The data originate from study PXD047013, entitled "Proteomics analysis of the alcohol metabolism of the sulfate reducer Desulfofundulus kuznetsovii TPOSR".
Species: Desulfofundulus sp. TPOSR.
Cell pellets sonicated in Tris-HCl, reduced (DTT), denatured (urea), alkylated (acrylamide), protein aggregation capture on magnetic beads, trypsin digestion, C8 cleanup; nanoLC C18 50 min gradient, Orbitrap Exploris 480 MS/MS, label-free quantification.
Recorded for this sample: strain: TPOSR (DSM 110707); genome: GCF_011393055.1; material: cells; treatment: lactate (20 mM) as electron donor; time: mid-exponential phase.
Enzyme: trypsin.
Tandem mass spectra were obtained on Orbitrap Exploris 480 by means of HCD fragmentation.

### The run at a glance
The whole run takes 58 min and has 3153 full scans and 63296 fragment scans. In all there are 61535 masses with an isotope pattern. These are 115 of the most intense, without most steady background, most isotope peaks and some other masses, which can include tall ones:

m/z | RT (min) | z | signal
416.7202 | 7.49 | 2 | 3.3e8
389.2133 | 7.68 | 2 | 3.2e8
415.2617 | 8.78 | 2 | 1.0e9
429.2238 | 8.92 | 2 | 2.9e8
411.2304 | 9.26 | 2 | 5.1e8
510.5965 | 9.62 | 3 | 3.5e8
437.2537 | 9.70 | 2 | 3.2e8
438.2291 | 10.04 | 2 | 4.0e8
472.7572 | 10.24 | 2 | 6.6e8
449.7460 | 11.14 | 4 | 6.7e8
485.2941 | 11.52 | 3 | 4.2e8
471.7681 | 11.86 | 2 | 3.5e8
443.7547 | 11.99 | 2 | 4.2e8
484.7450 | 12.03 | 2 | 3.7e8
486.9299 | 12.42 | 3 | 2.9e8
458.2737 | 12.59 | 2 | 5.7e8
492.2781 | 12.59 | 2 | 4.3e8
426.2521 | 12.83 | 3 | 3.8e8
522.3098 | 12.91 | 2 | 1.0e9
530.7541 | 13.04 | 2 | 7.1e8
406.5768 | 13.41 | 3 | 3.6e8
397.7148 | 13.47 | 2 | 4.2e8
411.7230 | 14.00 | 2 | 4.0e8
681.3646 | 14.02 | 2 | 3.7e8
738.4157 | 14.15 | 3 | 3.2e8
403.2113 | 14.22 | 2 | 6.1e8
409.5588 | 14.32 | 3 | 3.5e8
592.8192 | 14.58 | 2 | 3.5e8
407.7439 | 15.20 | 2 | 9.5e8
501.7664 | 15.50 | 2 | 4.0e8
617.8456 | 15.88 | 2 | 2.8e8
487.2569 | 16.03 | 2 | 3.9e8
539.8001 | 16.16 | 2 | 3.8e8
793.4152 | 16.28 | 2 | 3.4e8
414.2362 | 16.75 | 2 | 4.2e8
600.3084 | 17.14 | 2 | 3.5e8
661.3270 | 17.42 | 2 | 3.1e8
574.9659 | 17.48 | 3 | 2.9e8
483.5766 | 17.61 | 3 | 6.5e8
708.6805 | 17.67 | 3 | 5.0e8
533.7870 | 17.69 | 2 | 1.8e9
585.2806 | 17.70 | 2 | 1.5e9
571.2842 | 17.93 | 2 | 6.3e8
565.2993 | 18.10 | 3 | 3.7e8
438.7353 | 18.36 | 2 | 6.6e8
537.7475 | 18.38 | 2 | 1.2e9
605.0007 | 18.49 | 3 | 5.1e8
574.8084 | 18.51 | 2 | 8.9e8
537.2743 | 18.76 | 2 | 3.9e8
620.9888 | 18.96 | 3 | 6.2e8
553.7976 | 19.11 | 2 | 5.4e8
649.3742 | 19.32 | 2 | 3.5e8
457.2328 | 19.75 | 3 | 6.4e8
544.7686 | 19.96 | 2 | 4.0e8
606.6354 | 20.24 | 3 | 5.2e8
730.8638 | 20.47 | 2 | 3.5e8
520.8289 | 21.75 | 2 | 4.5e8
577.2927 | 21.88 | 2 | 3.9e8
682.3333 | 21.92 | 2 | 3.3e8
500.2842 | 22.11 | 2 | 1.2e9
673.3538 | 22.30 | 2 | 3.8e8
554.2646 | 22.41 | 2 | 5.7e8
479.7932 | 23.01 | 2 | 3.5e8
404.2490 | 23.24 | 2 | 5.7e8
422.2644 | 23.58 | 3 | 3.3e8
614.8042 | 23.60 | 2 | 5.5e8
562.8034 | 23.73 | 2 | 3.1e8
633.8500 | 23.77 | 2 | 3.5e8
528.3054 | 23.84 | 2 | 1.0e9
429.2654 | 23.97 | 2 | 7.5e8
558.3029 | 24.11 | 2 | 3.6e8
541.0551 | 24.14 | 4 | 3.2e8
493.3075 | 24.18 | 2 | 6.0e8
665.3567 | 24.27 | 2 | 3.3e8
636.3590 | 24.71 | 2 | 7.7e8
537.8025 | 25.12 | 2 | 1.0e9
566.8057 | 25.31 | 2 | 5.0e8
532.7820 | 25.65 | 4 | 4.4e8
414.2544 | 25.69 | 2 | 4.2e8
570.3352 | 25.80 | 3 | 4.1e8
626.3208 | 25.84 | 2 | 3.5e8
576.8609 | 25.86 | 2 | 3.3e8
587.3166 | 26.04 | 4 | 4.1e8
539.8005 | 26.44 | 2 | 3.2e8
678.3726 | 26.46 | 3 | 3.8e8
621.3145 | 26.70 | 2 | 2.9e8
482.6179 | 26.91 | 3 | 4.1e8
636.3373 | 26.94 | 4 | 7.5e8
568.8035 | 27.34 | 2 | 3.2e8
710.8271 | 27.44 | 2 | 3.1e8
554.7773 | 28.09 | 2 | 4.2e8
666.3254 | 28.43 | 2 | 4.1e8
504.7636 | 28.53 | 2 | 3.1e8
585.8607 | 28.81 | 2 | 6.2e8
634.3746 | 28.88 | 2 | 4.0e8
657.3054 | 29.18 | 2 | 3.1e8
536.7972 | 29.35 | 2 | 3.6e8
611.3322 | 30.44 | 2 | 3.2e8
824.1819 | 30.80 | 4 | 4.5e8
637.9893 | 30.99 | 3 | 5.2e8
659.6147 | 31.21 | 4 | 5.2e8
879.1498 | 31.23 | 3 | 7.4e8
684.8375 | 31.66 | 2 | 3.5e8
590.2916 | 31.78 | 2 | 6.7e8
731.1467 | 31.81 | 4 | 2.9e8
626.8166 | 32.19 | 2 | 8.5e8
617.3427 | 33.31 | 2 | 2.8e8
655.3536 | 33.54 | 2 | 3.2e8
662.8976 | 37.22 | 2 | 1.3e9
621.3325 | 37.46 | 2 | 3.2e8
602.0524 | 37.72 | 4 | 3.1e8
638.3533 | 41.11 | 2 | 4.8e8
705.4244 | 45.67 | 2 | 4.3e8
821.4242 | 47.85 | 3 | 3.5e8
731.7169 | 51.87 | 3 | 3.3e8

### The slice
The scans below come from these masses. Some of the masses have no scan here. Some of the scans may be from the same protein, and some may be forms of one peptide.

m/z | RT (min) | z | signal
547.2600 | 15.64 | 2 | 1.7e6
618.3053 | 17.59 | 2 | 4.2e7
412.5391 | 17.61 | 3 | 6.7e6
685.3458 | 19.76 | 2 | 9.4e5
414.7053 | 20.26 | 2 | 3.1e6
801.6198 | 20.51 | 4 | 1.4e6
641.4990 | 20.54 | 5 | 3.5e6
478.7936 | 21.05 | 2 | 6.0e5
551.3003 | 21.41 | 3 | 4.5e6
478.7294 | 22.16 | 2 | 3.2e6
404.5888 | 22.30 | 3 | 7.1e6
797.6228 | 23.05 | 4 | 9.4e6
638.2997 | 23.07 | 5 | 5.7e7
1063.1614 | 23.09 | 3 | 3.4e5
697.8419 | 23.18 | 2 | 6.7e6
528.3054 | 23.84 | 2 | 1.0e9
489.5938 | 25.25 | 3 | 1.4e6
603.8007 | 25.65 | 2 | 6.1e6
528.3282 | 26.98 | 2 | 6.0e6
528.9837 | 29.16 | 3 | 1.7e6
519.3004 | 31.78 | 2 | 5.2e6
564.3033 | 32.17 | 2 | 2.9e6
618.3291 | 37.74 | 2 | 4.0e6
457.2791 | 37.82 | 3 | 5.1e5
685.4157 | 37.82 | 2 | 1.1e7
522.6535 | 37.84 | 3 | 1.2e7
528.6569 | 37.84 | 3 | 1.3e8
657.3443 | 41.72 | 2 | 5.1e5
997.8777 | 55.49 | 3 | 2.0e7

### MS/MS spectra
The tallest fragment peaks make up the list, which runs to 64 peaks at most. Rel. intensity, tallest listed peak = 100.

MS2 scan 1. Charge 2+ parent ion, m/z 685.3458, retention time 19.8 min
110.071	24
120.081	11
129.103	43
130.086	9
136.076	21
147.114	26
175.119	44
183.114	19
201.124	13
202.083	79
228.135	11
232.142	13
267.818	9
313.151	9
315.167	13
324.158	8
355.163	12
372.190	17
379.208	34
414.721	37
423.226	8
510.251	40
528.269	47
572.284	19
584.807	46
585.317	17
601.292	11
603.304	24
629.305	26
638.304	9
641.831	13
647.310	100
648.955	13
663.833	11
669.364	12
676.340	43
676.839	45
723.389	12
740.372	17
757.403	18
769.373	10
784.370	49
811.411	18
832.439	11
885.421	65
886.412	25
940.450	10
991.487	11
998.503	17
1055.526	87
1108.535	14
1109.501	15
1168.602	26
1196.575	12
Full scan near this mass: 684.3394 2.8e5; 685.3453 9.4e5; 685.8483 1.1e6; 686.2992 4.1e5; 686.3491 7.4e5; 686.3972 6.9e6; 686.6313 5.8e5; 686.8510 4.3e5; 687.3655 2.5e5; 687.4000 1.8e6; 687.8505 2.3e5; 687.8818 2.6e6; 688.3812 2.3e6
Assigned peaks: y1 175.119, y2 232.142, y3 379.208, y4 510.251, y5 647.310, y6 784.370, y7 885.421, y8 998.503, y9 1055.526, y9^2 528.269, y10 1168.602, y10^2 584.807, y11^2 641.831, b2 202.083, b3 315.167, b4 372.190, b7 723.389, b9 991.487, b4-NH3 355.163, precursor-H2O^2 676.340, precursor-NH3^2 676.839, internal-NL 228.135, imm. H 110.071, imm. F 120.081
Best match: SNLGLTHHMFGR - secure

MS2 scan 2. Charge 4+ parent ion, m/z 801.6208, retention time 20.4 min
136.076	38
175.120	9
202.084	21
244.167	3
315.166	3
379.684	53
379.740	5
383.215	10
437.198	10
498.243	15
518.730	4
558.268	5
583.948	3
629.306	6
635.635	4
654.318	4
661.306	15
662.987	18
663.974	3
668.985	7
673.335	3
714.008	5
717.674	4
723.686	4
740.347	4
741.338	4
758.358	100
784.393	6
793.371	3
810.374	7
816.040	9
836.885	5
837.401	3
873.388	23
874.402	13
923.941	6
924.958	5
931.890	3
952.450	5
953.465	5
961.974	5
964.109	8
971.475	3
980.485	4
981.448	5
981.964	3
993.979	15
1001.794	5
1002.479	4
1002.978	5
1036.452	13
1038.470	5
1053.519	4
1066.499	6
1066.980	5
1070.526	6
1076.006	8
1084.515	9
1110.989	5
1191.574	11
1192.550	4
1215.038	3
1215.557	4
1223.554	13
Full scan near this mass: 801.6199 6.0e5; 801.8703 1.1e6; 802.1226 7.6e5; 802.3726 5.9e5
Compared with scan 1, the neutral mass is about 1833.78 Da heavier. Recurring here: scan 1's b2, b3 and y1.
Assigned peaks: y1 175.120, y3 383.215, y4 498.243, y5 661.306, y6 758.358, y6^2 379.684, y7 873.388, y7^2 437.198, y8 1036.452, y8^2 518.730, b2 202.084, b3 315.166, b14^2 810.374, b16^2 874.402, b17^2 923.941, b18^2 952.450, b19^2 1002.978, b19^3 668.985, b20^2 1084.515, b22^2 1223.554, b22^3 816.040, y6-H2O 740.347, y6-NH3 741.338, b15-H2O^2 836.885, b19-H2O^2 993.979, b20-NH3^2 1076.006, b22-NH3^2 1215.038, imm. Y 136.076
Best match: SNLGLTHHM(+15.99)FGRDHAGVGTYYDPYDAHR - secure

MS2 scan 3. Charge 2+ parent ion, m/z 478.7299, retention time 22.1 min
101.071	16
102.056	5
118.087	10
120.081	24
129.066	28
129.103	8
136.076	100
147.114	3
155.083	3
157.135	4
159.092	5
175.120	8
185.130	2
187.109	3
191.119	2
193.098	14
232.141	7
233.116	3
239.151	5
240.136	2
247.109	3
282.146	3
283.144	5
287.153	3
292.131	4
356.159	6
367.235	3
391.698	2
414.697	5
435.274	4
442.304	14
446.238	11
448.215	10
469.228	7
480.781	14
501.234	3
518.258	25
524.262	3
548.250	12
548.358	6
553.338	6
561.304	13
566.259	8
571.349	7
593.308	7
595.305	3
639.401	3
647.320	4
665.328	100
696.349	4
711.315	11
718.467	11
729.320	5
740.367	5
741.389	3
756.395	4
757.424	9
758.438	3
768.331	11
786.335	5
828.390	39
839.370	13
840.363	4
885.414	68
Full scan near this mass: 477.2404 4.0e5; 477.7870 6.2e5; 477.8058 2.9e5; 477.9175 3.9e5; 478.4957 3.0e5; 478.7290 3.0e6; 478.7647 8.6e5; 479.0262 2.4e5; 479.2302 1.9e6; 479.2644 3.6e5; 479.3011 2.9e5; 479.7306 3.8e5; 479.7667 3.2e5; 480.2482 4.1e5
Assigned peaks: y1 118.087, y2 233.116, y4 518.258, y5 665.328, y6 828.390, y6^2 414.697, y7 885.414, b2 129.066, b3 292.131, b5 595.305, b7 839.370, y4-NH3 501.234, y5-H2O 647.320, a2 101.071, internal-GYFR 524.262, internal-FRED 548.250, imm. E 102.056, imm. F 120.081, imm. Y 136.076
Best match: AGYFREDV - secure

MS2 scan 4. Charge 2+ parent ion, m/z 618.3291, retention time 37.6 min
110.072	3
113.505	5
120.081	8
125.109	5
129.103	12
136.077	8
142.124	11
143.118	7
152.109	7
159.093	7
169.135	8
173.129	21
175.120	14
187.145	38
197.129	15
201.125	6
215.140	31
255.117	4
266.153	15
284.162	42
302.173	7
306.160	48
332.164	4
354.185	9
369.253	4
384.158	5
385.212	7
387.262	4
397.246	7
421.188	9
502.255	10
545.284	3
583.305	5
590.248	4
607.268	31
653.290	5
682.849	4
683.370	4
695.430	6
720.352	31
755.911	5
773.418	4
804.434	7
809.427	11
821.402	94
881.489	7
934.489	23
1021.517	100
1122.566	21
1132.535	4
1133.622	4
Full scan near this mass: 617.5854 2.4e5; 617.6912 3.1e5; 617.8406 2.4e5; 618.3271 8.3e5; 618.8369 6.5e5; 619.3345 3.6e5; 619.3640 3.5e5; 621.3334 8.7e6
Assigned peaks: y1 175.120, y2 306.160, y3 421.188, y4 607.268, y5 720.352, y6 821.402, y7 934.489, y8 1021.517, y9 1122.566, b2 215.140, b3 302.173, y4-NH3 590.248, y8-H2O^2 502.255, b2-H2O 197.129, b3-H2O 284.162, b4-H2O 397.246, a2 187.145, internal-SI-CO 173.129, internal-SI 201.125, imm. W 159.093
Best match: LTSITLWDMR - secure

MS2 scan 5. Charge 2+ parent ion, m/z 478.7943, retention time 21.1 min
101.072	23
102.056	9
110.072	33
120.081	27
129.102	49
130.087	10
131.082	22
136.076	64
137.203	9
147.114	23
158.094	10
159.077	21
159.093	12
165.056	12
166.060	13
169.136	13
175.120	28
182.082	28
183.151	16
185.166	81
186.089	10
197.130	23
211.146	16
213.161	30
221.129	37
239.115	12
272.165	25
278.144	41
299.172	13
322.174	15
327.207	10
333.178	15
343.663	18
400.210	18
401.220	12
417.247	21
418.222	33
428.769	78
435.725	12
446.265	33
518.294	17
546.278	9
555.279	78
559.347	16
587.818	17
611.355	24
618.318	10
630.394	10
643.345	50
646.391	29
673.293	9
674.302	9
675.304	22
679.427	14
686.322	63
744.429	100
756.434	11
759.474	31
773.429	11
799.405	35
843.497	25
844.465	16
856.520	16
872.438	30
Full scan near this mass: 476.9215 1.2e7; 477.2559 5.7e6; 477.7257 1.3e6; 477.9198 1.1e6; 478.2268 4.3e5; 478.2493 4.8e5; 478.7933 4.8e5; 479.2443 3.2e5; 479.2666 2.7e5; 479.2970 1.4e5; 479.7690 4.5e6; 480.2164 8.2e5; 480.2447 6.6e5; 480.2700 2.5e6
Assigned peaks: y1 147.114, y3 333.178, y4 446.265, y5 559.347, y6 630.394, y7 744.429, y8 843.497, b2 213.161, b3 327.207, y1-H2O 129.102, y1-NH3 130.087, a2 185.166, internal-NAI 299.172, imm. E 102.056
Best match: LVNAIIGEK - secure

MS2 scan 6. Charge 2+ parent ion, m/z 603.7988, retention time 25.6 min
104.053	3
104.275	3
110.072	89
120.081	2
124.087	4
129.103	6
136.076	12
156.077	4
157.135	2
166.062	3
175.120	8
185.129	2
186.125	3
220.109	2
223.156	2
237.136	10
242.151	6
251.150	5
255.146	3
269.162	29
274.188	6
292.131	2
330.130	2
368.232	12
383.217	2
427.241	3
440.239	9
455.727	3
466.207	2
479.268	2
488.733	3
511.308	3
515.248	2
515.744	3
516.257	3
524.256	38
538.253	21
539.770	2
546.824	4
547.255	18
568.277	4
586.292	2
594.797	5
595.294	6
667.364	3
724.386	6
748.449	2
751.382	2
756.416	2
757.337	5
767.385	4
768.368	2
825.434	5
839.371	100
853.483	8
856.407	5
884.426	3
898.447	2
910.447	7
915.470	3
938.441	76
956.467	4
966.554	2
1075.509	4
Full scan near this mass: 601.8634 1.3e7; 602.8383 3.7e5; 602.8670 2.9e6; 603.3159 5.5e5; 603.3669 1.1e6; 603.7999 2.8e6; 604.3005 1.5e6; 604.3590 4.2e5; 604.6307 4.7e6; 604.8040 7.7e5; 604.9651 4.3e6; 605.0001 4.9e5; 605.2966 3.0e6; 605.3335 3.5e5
Relative to scan 3, the neutral mass is about 250.14 Da heavier. Shared peaks include scan 3's b3, b5 and b7. Shifted by that mass, divided by the ion's charge: scan 3's y1 to 368.232 (y3 here), y5 to 915.470 (y7 here), y6^2 to 539.770 (y8^2 here).
Assigned peaks: y2 269.162, y3 368.232, y7 915.470, y8^2 539.770, y9^2 568.277, b3 292.131, b5 595.294, b7 839.371, b8 938.441, b9 1075.509, b9^2 538.253, y2-H2O 251.150, y6-NH3 751.382, y7-NH3 898.447, a8 910.447, precursor-H2O^2 594.797, internal-VH 237.136, imm. H 110.072, imm. F 120.081, imm. Y 136.076
Best match: AGYFREDVHL - secure

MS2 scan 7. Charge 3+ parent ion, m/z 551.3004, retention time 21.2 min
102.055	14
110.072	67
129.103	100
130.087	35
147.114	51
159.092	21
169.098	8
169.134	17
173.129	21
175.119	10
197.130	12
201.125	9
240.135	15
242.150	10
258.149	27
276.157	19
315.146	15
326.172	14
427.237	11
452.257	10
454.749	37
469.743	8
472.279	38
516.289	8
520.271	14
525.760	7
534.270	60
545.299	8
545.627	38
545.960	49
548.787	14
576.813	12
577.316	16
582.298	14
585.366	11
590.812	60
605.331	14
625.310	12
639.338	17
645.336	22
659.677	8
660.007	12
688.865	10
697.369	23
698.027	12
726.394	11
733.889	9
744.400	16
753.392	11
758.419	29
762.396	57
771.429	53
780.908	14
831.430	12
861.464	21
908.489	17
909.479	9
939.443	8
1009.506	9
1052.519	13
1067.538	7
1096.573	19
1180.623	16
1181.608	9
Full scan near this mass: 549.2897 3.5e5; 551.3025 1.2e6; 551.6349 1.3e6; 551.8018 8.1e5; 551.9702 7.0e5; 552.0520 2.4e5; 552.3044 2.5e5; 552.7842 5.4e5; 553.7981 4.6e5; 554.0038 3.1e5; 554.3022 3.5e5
Assigned peaks: y1 147.114, y2 276.157, y4 472.279, y5 585.366, y7 771.429, y8 908.489, y8^2 454.749, y10 1096.573, y10^2 548.787, y11^2 605.331, y13^2 733.889, y14^2 762.396, b7 744.400, b9^2 469.743, b10 1067.538, b10^2 534.270, b11 1180.623, b11^2 590.812, b12^2 639.338, b13^2 688.865, b14^2 753.392, y1-H2O 129.103, y1-NH3 130.087, y2-H2O 258.149, y6-NH3 697.369, b2-NH3 169.098, b3-NH3 240.135, b7-H2O 726.394, b10-NH3^2 525.760, b11-NH3^2 582.298, precursor-H2O^3 545.299, precursor-NH3^3 545.627, internal-PV-CO 169.134, internal-LS-CO 173.129, internal-PV 197.130, internal-LS 201.125, internal-GAW 315.146, internal-PVE 326.172, imm. E 102.055, imm. H 110.072, imm. W 159.092, precursor-NH3^3 M+1 545.960
Best match: KGAWLSTHGELPVEK - secure

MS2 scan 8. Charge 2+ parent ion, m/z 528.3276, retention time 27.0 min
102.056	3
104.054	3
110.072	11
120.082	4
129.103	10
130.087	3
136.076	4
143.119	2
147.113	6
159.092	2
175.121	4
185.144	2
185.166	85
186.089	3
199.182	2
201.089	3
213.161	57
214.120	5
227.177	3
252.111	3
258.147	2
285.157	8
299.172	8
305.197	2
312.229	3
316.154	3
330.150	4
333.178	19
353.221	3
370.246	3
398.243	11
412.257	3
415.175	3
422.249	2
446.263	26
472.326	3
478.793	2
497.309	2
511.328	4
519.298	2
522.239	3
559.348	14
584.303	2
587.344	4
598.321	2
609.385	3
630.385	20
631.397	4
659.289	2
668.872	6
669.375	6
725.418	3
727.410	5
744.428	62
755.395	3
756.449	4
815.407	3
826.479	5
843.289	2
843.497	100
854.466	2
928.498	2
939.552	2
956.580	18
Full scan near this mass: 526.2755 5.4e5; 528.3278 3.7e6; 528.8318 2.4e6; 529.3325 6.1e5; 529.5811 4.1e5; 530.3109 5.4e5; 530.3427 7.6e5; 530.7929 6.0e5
Relative to scan 5, the neutral mass is about 99.07 Da heavier. Shared peaks include that scan's y1, y3, y4, y5, y6, y7 and y8. Shifted by that mass: scan 5's b2 to 312.229 (b3 here).
Assigned peaks: y1 147.113, y3 333.178, y4 446.263, y5 559.348, y6 630.385, y7 744.428, y8 843.497, y8^2 422.249, y9 956.580, y9^2 478.793, b2 213.161, b3 312.229, b5 497.309, y1-H2O 129.103, y1-NH3 130.087, y2-H2O 258.147, y3-NH3 316.154, y9-NH3 939.552, a2 185.166, internal-NA 186.089, internal-II-CO 199.182, internal-VN 214.120, internal-II 227.177, internal-VNA 285.157, internal-NAI 299.172, internal-LVNA 398.243, internal-NAII 412.257, imm. E 102.056
Best match: VLVNAIIGEK - secure

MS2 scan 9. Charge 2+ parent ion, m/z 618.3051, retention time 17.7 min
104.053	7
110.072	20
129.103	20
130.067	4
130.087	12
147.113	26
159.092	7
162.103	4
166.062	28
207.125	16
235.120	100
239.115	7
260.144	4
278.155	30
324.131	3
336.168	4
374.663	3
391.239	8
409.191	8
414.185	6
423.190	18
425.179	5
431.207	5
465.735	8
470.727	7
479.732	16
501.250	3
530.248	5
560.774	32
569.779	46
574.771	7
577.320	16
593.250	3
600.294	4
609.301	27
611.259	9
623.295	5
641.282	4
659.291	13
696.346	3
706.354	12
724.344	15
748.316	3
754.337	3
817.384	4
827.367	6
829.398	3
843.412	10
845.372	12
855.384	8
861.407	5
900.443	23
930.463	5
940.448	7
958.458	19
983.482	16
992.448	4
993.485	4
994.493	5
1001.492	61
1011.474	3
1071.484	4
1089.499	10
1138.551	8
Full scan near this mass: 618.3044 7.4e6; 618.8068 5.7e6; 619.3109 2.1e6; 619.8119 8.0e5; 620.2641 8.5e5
Assigned peaks: y1 147.113, y2 278.155, y3 391.239, y4 577.320, y7 900.443, y8 1001.492, y8^2 501.250, y9 1138.551, y9^2 569.779, b2 235.120, b3 336.168, b5 530.248, b6 659.291, b7 845.372, b7^2 423.190, b8 958.458, b8^2 479.732, b9 1089.499, y1-H2O 129.103, y1-NH3 130.087, y2-H2O 260.144, y8-H2O 983.482, y9-H2O^2 560.774, b6-H2O 641.282, b7-H2O 827.367, b7-H2O^2 414.185, b8-H2O 940.448, b8-H2O^2 470.727, b9-H2O 1071.484, a2 207.125, a8 930.463, precursor-H2O^2 609.301, internal-HT 239.115, internal-GHE 324.131, internal-TGHE 425.179, imm. M 104.053, imm. H 110.072, imm. W 159.092
Best match: PHTGHEWLMK - secure

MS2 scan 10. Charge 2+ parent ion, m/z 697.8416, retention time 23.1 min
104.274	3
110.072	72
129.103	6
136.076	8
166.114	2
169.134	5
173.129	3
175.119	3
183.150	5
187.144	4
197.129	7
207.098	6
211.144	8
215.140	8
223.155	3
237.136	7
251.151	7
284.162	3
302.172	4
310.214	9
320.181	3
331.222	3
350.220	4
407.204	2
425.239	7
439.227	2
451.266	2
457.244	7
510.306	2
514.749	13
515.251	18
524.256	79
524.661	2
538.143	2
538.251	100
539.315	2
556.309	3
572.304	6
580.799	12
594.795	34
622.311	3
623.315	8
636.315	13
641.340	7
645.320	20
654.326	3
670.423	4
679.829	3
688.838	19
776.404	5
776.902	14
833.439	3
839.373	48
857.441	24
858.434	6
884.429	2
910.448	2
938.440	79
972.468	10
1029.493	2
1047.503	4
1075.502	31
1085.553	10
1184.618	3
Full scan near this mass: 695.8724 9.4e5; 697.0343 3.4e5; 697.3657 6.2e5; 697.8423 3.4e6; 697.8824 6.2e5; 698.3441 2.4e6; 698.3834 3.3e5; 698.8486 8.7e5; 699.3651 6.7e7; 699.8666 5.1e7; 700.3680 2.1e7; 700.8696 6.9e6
Compared with scan 6, this peptide measures about 188.09 Da heavier. The peaks in common include scan 6's b7, b8, b9 and b9^2. Moved by the same mass: scan 6's y2 to 457.244 (y4 here), y3 to 556.309 (y5 here).
Assigned peaks: y2 207.098, y3 320.181, y4 457.244, y5 556.309, b7 839.373, b8 938.440, b9 1075.502, b9^2 538.251, b10^2 594.795, b11^2 645.320, y3-H2O 302.172, y4-H2O 439.227, y9-H2O 1085.553, b11-H2O^2 636.315, a8 910.448, a9 1047.503, precursor-H2O^2 688.838, internal-LT-CO 187.144, internal-LT-H2O 197.129, internal-LT 215.140, internal-HL-CO 223.155, internal-VH 237.136, internal-HL 251.151, internal-VHL 350.220, internal-VHLT 451.266, imm. H 110.072, imm. Y 136.076
Best match: AGYFREDVHLTS - probable

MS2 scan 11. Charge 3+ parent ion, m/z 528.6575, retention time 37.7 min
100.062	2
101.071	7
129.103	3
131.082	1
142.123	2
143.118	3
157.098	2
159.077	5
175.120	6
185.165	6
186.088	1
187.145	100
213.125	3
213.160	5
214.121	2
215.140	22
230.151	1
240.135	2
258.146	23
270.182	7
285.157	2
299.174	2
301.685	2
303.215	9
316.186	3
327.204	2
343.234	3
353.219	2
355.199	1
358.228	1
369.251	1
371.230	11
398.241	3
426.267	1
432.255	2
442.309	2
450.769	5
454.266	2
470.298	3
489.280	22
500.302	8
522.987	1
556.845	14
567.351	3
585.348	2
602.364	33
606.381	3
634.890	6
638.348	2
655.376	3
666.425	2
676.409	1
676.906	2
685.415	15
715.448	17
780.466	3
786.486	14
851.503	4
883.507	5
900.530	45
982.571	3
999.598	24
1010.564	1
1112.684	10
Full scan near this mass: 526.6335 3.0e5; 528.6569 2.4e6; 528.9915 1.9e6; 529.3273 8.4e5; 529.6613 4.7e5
Assigned peaks: y1 175.120, y2 303.215, y3 432.255, y4 489.280, y5 602.364, y5^2 301.685, y6 715.448, y6^2 358.228, y7 786.486, y8 900.530, y8^2 450.769, y9 999.598, y9^2 500.302, y10 1112.684, y10^2 556.845, y11^2 606.381, y12^2 634.890, y13^2 685.415, b2 215.140, b3 316.186, y8-NH3 883.507, y9-NH3 982.571, y13-H2O^2 676.409, y13-NH3^2 676.906, b4-H2O 355.199, b5-H2O 454.266, b6-H2O 567.351, b7-H2O 666.425, b8-H2O 780.466, b9-H2O 851.503, a2 187.145, internal-GV-CO 129.103, internal-TG-CO 131.082, internal-GV 157.098, internal-TG 159.077, internal-VL-CO 185.165, internal-NA 186.088, internal-VL 213.160, internal-VN 214.121, internal-EK-CO 230.151, internal-EK-H2O 240.135, internal-EK 258.146, internal-GVL 270.182, internal-VNA 285.157, internal-NAI 299.174, internal-LVN 327.204, internal-GVLV 369.251, internal-LTGV 371.230, internal-LVNA 398.241
Best match: TLTGVLVNAIIGEKR - secure

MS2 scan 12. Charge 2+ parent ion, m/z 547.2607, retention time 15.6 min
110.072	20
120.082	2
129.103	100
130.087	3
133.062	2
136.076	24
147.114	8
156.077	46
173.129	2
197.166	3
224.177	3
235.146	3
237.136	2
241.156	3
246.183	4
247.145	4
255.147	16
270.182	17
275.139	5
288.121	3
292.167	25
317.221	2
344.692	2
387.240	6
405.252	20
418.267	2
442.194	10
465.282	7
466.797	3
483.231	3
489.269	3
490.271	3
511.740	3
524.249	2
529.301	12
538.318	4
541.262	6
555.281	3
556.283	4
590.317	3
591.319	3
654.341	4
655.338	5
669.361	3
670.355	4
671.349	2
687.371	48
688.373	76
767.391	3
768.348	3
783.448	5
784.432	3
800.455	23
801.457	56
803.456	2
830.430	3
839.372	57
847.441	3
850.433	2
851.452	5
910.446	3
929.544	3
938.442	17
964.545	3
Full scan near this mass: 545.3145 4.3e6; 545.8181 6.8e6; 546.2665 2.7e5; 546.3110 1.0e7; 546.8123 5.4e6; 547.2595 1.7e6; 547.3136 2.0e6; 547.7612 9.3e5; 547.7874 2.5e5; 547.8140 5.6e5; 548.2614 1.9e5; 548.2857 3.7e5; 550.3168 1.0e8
Relative to scan 6, this peptide measures about 113.08 Da lighter. Shared peaks include scan 6's b7 and b8. Shifted by that mass, divided by the ion's charge: that scan's y8^2 to 483.231 (y7^2 here), y9^2 to 511.740 (y8^2 here).
Assigned peaks: y1 156.077, y2 255.147, y7^2 483.231, y8^2 511.740, b7 839.372, b8 938.442, y2-H2O 237.136, a8 910.446, imm. H 110.072, imm. F 120.082, imm. Y 136.076
Best match: AGYFREDVH - probable

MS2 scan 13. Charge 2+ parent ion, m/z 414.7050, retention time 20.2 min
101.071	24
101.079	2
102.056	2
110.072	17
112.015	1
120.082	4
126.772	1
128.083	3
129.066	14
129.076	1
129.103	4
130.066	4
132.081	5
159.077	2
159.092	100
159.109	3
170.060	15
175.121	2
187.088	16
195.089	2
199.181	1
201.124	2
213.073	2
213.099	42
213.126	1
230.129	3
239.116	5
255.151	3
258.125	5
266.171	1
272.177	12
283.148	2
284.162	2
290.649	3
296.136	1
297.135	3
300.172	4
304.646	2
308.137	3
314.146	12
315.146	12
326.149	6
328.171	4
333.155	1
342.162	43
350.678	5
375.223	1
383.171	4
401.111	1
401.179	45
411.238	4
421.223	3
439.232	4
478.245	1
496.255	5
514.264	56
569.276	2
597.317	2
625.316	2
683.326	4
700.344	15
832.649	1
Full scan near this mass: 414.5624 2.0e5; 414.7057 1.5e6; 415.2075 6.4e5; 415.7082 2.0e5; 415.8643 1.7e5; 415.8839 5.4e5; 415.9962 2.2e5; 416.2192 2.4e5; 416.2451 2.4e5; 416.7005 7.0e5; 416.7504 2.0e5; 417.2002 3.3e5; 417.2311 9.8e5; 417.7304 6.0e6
Assigned peaks: y2 213.099, y3 314.146, y4 401.179, y5 514.264, y6 700.344, y6^2 350.678, b2 129.066, b3 315.146, y2-H2O 195.089, y3-H2O 296.136, y4-H2O 383.171, y5-H2O 496.255, b3-H2O 297.135, a2 101.071, internal-LS 201.124, internal-AW-CO 230.129, internal-TH 239.116, internal-AW 258.125, internal-WL-CO 272.177, internal-WL 300.172, internal-STH-H2O 308.137, internal-STH 326.149, internal-LSTH 439.232, imm. H 110.072, imm. W 159.092
Best match: GAWLSTHG - secure

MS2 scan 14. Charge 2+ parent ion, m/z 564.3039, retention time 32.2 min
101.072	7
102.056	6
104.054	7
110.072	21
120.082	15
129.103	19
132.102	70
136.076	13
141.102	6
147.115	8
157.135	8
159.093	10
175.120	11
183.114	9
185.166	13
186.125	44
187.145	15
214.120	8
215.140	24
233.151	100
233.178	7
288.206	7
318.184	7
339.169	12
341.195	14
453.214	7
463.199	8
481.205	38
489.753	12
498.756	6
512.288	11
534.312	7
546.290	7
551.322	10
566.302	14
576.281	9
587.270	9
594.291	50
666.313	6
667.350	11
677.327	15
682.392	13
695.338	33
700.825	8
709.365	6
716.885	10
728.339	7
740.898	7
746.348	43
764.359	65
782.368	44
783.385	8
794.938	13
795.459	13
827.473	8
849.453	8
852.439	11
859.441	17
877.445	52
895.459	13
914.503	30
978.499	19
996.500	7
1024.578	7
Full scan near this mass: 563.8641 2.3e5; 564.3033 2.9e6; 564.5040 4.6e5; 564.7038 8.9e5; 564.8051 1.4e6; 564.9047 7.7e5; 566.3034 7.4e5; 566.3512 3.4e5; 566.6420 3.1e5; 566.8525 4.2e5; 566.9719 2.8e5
Assigned peaks: y1 132.102, y2 233.151, y5 534.312, b4 481.205, b5 594.291, b6 695.338, b7 782.368, b8 895.459, b9 996.500, b9^2 498.756, y2-H2O 215.140, b4-H2O 463.199, b5-H2O 576.281, b6-H2O 677.327, b6-H2O^2 339.169, b7-H2O 764.359, b8-H2O 877.445, b9-H2O 978.499, b9-H2O^2 489.753, a1 102.056, a4 453.214, imm. H 110.072
Best match: EDVHLTSITL - secure

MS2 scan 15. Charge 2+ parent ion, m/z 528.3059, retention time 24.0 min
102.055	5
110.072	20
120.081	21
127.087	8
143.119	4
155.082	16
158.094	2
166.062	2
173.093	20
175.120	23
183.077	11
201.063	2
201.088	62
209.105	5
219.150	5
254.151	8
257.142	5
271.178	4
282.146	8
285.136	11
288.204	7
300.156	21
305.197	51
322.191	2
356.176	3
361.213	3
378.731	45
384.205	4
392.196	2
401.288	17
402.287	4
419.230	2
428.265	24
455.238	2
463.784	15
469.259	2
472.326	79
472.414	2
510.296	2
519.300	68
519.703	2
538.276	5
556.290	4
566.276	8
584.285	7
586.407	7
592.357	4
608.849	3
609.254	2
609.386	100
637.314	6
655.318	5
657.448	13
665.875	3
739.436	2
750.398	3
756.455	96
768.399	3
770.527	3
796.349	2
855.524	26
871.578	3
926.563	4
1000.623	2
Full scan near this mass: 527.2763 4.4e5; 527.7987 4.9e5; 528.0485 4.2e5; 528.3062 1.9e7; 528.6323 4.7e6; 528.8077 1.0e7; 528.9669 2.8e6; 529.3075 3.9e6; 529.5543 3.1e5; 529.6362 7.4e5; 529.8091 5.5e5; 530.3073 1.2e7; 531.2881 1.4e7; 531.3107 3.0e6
Assigned peaks: y1 175.120, y2 288.204, y3 401.288, y4 472.326, y5 609.386, y5^2 305.197, y6 756.455, y6^2 378.731, y7 855.524, y7^2 428.265, y8 926.563, y8^2 463.784, b2 201.088, b3 300.156, b5 584.285, b6 655.318, y1-NH3 158.094, y2-NH3 271.178, y5-NH3 592.357, b2-H2O 183.077, b3-H2O 282.146, b5-H2O 566.276, b6-H2O 637.314, b7-H2O 750.398, a1 102.055, a2 173.093, a5 556.290, precursor-H2O^2 519.300, internal-HA 209.105, internal-FH-CO 257.142, internal-FH 285.136, internal-HAI 322.191, internal-FHA 356.176, internal-VFH 384.205, internal-FHAI 469.259, imm. H 110.072, imm. F 120.081
Best match: EAVFHAILR - secure

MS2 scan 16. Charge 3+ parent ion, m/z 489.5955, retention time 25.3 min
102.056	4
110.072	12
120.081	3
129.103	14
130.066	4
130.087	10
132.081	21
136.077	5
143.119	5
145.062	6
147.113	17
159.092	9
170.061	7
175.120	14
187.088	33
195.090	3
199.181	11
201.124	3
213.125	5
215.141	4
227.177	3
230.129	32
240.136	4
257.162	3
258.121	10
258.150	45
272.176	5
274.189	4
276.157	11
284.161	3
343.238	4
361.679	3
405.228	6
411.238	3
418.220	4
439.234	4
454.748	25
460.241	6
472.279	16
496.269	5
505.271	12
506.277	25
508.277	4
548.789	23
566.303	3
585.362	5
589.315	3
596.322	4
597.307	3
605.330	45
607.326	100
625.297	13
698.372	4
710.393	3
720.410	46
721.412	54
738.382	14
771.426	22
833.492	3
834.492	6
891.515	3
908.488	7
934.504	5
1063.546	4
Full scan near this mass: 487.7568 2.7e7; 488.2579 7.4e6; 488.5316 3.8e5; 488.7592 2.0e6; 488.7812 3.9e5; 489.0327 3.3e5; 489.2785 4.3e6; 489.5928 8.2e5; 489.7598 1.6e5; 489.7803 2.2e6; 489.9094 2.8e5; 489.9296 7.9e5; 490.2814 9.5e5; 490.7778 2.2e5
Compared with scan 7, the neutral mass is about 185.11 Da lighter. The peaks in common include that scan's y2, y4, y5, y7, y8, y8^2, y10^2 and y11^2. Shifted by that mass, divided by the ion's charge: scan 7's b13^2 to 596.322 (b11^2 here).
Assigned peaks: y1 147.113, y2 276.157, y4 472.279, y5 585.362, y7 771.426, y8 908.488, y8^2 454.748, y9^2 505.271, y10^2 548.789, y11^2 605.330, y12^2 698.372, b2 258.121, b11^2 596.322, y1-H2O 129.103, y1-NH3 130.087, y2-NH3^2 130.066, y9-H2O^2 496.269, a2 230.129, internal-LSTH 439.234, imm. E 102.056, imm. H 110.072, imm. W 159.092
Best match: AWLSTHGELPVEK - secure

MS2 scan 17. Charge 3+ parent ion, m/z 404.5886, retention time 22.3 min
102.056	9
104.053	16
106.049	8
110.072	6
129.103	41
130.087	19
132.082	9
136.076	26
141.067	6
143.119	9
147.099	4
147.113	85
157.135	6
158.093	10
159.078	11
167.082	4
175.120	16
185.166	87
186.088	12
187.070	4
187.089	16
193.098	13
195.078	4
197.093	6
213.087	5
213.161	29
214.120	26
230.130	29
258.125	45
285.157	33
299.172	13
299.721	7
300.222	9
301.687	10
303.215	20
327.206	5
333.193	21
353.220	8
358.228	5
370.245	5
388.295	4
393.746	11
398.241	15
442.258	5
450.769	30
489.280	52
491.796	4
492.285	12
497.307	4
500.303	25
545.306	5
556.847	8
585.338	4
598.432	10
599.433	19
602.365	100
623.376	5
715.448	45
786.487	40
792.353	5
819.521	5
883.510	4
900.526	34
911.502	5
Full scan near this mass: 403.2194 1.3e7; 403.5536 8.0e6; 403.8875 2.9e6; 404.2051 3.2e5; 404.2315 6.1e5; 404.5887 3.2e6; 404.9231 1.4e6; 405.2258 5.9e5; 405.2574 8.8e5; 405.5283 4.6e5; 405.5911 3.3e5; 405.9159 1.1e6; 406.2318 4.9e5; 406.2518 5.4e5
Relative to scan 8, the neutral mass is about 156.10 Da heavier. Recurring here: scan 8's b2 and b5. Shifted by that mass: that scan's y1 to 303.215 (y2 here), y3 to 489.280 (y4 here), y4 to 602.365 (y5 here), y5 to 715.448 (y6 here), y6 to 786.487 (y7 here).
Assigned peaks: y1 175.120, y2 303.215, y4 489.280, y5 602.365, y5^2 301.687, y6 715.448, y6^2 358.228, y7 786.487, y7^2 393.746, y8 900.526, y8^2 450.769, y9^2 500.303, y10^2 556.847, b2 213.161, b5 497.307, y1-NH3 158.093, y5-NH3 585.338, y8-NH3 883.510, y8-NH3^2 442.258, a2 185.166, internal-NA 186.088, internal-VN 214.120, internal-VNA 285.157, internal-NAI 299.172, internal-LVN 327.206, internal-LVNA 398.241, imm. E 102.056
Best match: VLVNAIIGEKR - secure

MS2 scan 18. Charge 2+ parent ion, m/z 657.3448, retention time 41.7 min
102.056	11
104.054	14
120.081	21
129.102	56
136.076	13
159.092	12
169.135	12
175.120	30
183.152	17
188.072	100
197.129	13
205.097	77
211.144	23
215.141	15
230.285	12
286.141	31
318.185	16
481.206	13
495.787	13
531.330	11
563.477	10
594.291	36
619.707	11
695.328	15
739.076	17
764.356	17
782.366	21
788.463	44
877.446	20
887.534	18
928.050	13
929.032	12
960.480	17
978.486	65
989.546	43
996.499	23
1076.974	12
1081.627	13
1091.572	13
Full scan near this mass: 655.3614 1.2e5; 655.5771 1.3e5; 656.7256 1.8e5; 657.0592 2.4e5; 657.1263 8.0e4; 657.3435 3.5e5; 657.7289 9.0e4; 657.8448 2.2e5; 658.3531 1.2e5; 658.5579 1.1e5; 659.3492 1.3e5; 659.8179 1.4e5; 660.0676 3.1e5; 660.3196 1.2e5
Compared with scan 14, the neutral mass is about 186.08 Da heavier. The peaks in common include scan 14's b4, b5, b6, b7 and b9. Moved by the same mass: scan 14's y1 to 318.185 (y2 here).
Assigned peaks: y1 205.097, y2 318.185, b4 481.206, b5 594.291, b6 695.328, b7 782.366, b9 996.499, b7-H2O 764.356, b8-H2O 877.446, b9-H2O 978.486, b10-H2O 1091.572, a1 102.056, imm. W 159.092
Best match: EDVHLTSITLW - secure

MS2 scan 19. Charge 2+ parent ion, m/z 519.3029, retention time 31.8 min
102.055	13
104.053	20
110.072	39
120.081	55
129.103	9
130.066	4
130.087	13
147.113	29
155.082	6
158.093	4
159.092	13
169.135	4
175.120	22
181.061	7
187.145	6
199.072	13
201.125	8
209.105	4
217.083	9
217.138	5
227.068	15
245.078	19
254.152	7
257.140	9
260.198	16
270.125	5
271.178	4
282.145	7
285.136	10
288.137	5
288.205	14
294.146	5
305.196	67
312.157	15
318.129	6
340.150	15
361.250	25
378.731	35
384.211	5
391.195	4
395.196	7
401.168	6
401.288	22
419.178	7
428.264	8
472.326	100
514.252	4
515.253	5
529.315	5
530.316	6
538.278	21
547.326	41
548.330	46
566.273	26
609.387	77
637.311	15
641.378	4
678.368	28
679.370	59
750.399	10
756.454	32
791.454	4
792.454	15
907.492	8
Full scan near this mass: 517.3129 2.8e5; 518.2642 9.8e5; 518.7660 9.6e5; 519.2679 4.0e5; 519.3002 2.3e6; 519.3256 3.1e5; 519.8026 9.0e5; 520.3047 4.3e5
Relative to scan 15, the neutral mass is about 18.01 Da lighter. Recurring here: that scan's y2, y3, y4, y5, y5^2, y6, y6^2 and y7^2. Moved by the same mass: that scan's b3 to 282.145, b5 to 566.273, b6 to 637.311.
Assigned peaks: y1 175.120, y2 288.205, y3 401.288, y4 472.326, y5 609.387, y5^2 305.196, y6 756.454, y6^2 378.731, y7^2 428.264, b3 282.145, b5 566.273, b6 637.311, b7 750.399, y1-NH3 158.093, y2-NH3 271.178, a2 155.082, a3 254.152, a5 538.278, internal-HA 209.105, internal-FH-CO 257.140, internal-FH 285.136, imm. E 102.055, imm. H 110.072, imm. F 120.081
Best match: (-18.01)-EAVFHAILR - favoured

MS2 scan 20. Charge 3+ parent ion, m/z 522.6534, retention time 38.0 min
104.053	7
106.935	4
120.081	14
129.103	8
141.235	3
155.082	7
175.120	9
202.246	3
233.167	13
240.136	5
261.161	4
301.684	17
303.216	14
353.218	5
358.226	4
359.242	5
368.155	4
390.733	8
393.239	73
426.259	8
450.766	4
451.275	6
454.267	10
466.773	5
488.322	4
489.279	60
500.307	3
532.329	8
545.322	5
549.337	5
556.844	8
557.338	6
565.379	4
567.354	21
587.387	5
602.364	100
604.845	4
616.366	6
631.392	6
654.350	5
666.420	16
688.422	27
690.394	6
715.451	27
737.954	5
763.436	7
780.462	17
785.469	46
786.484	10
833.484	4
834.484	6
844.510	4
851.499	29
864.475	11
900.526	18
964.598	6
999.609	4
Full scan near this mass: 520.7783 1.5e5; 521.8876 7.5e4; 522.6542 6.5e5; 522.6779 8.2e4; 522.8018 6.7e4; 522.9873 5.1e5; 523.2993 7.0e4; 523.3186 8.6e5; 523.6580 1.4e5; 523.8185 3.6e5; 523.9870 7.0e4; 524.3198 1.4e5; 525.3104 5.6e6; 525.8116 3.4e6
Assigned peaks: y1 175.120, y2 303.216, y4 489.279, y5 602.364, y5^2 301.684, y6 715.451, y6^2 358.226, y7 786.484, y8 900.526, y8^2 450.766, y9 999.609, y9^2 500.307, y10^2 556.844, b5 454.267, b6 567.354, b7 666.420, b8 780.462, b9 851.499, b10 964.598, b6-H2O 549.337, b8-NH3 763.436, b9-H2O 833.484, b9-NH3 834.484
Best match: T(-18.01)LTGVLVNAIIGEKR - uncertain or TLT(-18.01)GVLVNAIIGEKR - uncertain
Same sequence; the site is what is uncertain.

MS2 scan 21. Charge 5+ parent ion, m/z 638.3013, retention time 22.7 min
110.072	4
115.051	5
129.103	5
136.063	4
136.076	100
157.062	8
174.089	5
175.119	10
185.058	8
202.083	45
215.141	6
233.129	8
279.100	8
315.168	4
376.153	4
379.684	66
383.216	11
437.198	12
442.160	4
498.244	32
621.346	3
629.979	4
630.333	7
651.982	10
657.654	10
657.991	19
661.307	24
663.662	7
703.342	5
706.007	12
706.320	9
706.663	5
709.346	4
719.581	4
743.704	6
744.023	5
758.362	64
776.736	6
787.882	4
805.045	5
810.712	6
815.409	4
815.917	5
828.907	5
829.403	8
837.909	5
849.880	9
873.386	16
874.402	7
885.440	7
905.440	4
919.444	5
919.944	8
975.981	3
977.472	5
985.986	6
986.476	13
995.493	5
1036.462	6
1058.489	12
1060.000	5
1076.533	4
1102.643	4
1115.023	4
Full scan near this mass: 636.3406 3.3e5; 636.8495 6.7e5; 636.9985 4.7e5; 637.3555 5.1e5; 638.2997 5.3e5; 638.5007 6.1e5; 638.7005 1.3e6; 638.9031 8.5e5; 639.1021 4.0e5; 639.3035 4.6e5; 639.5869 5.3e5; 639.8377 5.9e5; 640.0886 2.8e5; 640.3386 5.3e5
Relative to scan 2, this peptide measures about 15.98 Da lighter. Recurring here: that scan's y3, y4, y5, y6, y6^2, y7, y7^2 and y8. Shifted by that mass, divided by the ion's charge: scan 2's b19^3 to 663.662, b22^3 to 810.712.
Assigned peaks: y1 175.119, y3 383.216, y4 498.244, y5 661.307, y6 758.362, y6^2 379.684, y7 873.386, y7^2 437.198, y8 1036.462, b2 202.083, b3 315.168, b15^2 837.909, b18^3 629.979, b19^3 663.662, b22^3 810.712, b2-NH3 185.058, b15-H2O^2 828.907, b19-H2O^2 985.986, b19-NH3^2 986.476, a2 174.089, internal-LT 215.141, internal-YD 279.100, internal-YDP 376.153, internal-YYD 442.160, imm. H 110.072, imm. Y 136.076, b15-H2O^2 M+1 829.403
Best match: SNLGLTHHMFGRDHAGVGTYYDPYDAHR - probable

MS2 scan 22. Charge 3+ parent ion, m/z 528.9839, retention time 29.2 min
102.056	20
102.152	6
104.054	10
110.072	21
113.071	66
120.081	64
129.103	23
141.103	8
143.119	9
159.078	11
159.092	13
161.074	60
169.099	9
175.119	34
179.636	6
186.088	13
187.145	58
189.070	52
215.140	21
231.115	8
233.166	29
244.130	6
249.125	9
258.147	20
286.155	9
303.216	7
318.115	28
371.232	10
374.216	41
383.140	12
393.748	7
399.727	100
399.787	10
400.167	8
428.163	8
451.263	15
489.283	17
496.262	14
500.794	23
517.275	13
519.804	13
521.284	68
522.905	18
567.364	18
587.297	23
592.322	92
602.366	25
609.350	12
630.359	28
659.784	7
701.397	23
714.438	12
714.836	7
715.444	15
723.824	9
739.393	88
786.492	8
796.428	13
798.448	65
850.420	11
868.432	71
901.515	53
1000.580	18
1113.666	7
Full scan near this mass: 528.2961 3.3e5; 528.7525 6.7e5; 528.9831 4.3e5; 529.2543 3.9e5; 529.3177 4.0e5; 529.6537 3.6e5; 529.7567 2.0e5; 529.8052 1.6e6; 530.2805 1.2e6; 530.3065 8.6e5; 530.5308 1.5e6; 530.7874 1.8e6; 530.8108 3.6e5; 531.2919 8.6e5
Against scan 11, this peptide measures about 0.98 Da heavier. Shared peaks include that scan's b2, y1, y2, y4, y5, y6 and y7. Shifted by that mass, divided by the ion's charge: that scan's y8 to 901.515, y8^2 to 451.263, y9 to 1000.580, y9^2 to 500.794, y10 to 1113.666.
Assigned peaks: y1 175.119, y2 303.216, y4 489.283, y5 602.366, y6 715.444, y7 786.492, y7^2 393.748, y8 901.515, y8^2 451.263, y9 1000.580, y9^2 500.794, y10 1113.666, b2 215.140, a2 187.145, imm. E 102.056
Best match: TLTGVLVN(+0.98)AIIGEKR - secure

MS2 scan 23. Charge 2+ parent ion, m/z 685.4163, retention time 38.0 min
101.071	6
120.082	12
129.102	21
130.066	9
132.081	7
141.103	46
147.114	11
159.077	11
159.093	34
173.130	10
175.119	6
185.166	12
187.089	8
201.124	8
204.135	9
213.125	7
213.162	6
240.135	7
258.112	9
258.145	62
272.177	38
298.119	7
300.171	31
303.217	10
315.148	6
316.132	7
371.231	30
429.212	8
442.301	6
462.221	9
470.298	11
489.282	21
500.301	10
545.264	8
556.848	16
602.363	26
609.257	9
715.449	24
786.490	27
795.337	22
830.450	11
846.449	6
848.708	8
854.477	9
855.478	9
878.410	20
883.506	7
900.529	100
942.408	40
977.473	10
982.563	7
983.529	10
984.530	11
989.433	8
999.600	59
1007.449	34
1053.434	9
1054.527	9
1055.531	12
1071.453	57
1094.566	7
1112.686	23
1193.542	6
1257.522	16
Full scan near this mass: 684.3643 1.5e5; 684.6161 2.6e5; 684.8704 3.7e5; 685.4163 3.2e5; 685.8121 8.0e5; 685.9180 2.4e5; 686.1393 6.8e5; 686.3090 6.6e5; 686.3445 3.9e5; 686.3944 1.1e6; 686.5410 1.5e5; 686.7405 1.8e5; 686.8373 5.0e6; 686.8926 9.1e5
Compared with scan 17, the neutral mass is about 158.07 Da heavier. The peaks in common include scan 17's y2, y4, y5, y6, y7, y8, y9^2 and y10^2. Shifted by that mass: that scan's b2 to 371.231 (b4 here).
Assigned peaks: y1 175.119, y2 303.217, y4 489.282, y5 602.363, y6 715.449, y7 786.490, y8 900.529, y9 999.600, y9^2 500.301, y10 1112.686, y10^2 556.848, b2 159.077, b3 258.145, b4 371.231, b5 470.298, y8-NH3 883.506, y9-NH3 982.563, b3-H2O 240.135, internal-VL-CO 185.166, internal-VL 213.162
Best match: TGVLVNAIIGEKR - secure

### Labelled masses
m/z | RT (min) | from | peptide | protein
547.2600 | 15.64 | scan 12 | AGYFREDVH | sulfate adenylyltransferase (A0A1M6L4S9)
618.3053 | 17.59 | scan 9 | PHTGHEWLMK | sulfate adenylyltransferase (A0A1M6L4S9)
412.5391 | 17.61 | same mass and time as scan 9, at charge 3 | PHTGHEWLMK | sulfate adenylyltransferase (A0A1M6L4S9)
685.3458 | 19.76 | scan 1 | SNLGLTHHMFGR | sulfate adenylyltransferase (A0A1M6L4S9)
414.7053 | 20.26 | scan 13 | GAWLSTHG | sulfate adenylyltransferase (A0A1M6L4S9)
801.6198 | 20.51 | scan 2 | SNLGLTHHM(+15.99)FGRDHAGVGTYYDPYDAHR | sulfate adenylyltransferase (A0A1M6L4S9)
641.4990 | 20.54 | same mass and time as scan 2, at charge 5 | SNLGLTHHM(+15.99)FGRDHAGVGTYYDPYDAHR | sulfate adenylyltransferase (A0A1M6L4S9)
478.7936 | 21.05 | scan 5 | LVNAIIGEK | sulfate adenylyltransferase (A0A1M6L4S9)
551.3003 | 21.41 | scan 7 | KGAWLSTHGELPVEK | sulfate adenylyltransferase (A0A1M6L4S9)
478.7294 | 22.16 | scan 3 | AGYFREDV | sulfate adenylyltransferase (A0A1M6L4S9)
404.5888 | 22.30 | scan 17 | VLVNAIIGEKR | sulfate adenylyltransferase (A0A1M6L4S9)
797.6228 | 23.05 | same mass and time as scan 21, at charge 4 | SNLGLTHHMFGRDHAGVGTYYDPYDAHR | sulfate adenylyltransferase (A0A1M6L4S9)
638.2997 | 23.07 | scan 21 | SNLGLTHHMFGRDHAGVGTYYDPYDAHR | sulfate adenylyltransferase (A0A1M6L4S9)
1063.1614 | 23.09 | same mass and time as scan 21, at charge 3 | SNLGLTHHMFGRDHAGVGTYYDPYDAHR | sulfate adenylyltransferase (A0A1M6L4S9)
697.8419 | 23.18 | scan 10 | AGYFREDVHLTS | sulfate adenylyltransferase (A0A1M6L4S9)
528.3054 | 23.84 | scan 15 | EAVFHAILR | sulfate adenylyltransferase (A0A1M6L4S9)
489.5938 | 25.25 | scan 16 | AWLSTHGELPVEK | sulfate adenylyltransferase (A0A1M6L4S9)
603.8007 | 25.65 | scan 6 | AGYFREDVHL | sulfate adenylyltransferase (A0A1M6L4S9)
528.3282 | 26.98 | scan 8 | VLVNAIIGEK | sulfate adenylyltransferase (A0A1M6L4S9)
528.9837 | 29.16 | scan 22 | TLTGVLVN(+0.98)AIIGEKR | sulfate adenylyltransferase (A0A1M6L4S9)
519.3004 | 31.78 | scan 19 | (-18.01)-EAVFHAILR (uncertain) | sulfate adenylyltransferase (A0A1M6L4S9), if the peptide is right
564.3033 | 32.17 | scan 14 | EDVHLTSITL | sulfate adenylyltransferase (A0A1M6L4S9)
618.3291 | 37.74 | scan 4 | LTSITLWDMR | sulfate adenylyltransferase (A0A1M6L4S9)
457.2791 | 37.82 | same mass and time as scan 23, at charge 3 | TGVLVNAIIGEKR | sulfate adenylyltransferase (A0A1M6L4S9)
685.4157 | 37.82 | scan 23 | TGVLVNAIIGEKR | sulfate adenylyltransferase (A0A1M6L4S9)
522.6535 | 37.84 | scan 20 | T(-18.01)LTGVLVNAIIGEKR (site uncertain) | sulfate adenylyltransferase (A0A1M6L4S9)
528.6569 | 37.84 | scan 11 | TLTGVLVNAIIGEKR | sulfate adenylyltransferase (A0A1M6L4S9)
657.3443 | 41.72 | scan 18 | EDVHLTSITLW | sulfate adenylyltransferase (A0A1M6L4S9)
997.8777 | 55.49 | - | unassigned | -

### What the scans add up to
- Scans 1, 2, 3, 4, 5, 6, 7, 8, 9, 10, 11, 12, 13, 14, 15, 16, 17, 18, 20, 21, 22 and 23: 19 peptides of sulfate adenylyltransferase (SAMN02745219_03055, A0A1M6L4S9, Desulfofundulus thermosubterraneus). These scans cover residues 198-236, 255-273 and 279-315 of its 420 residues. Scan 19 may belong here too.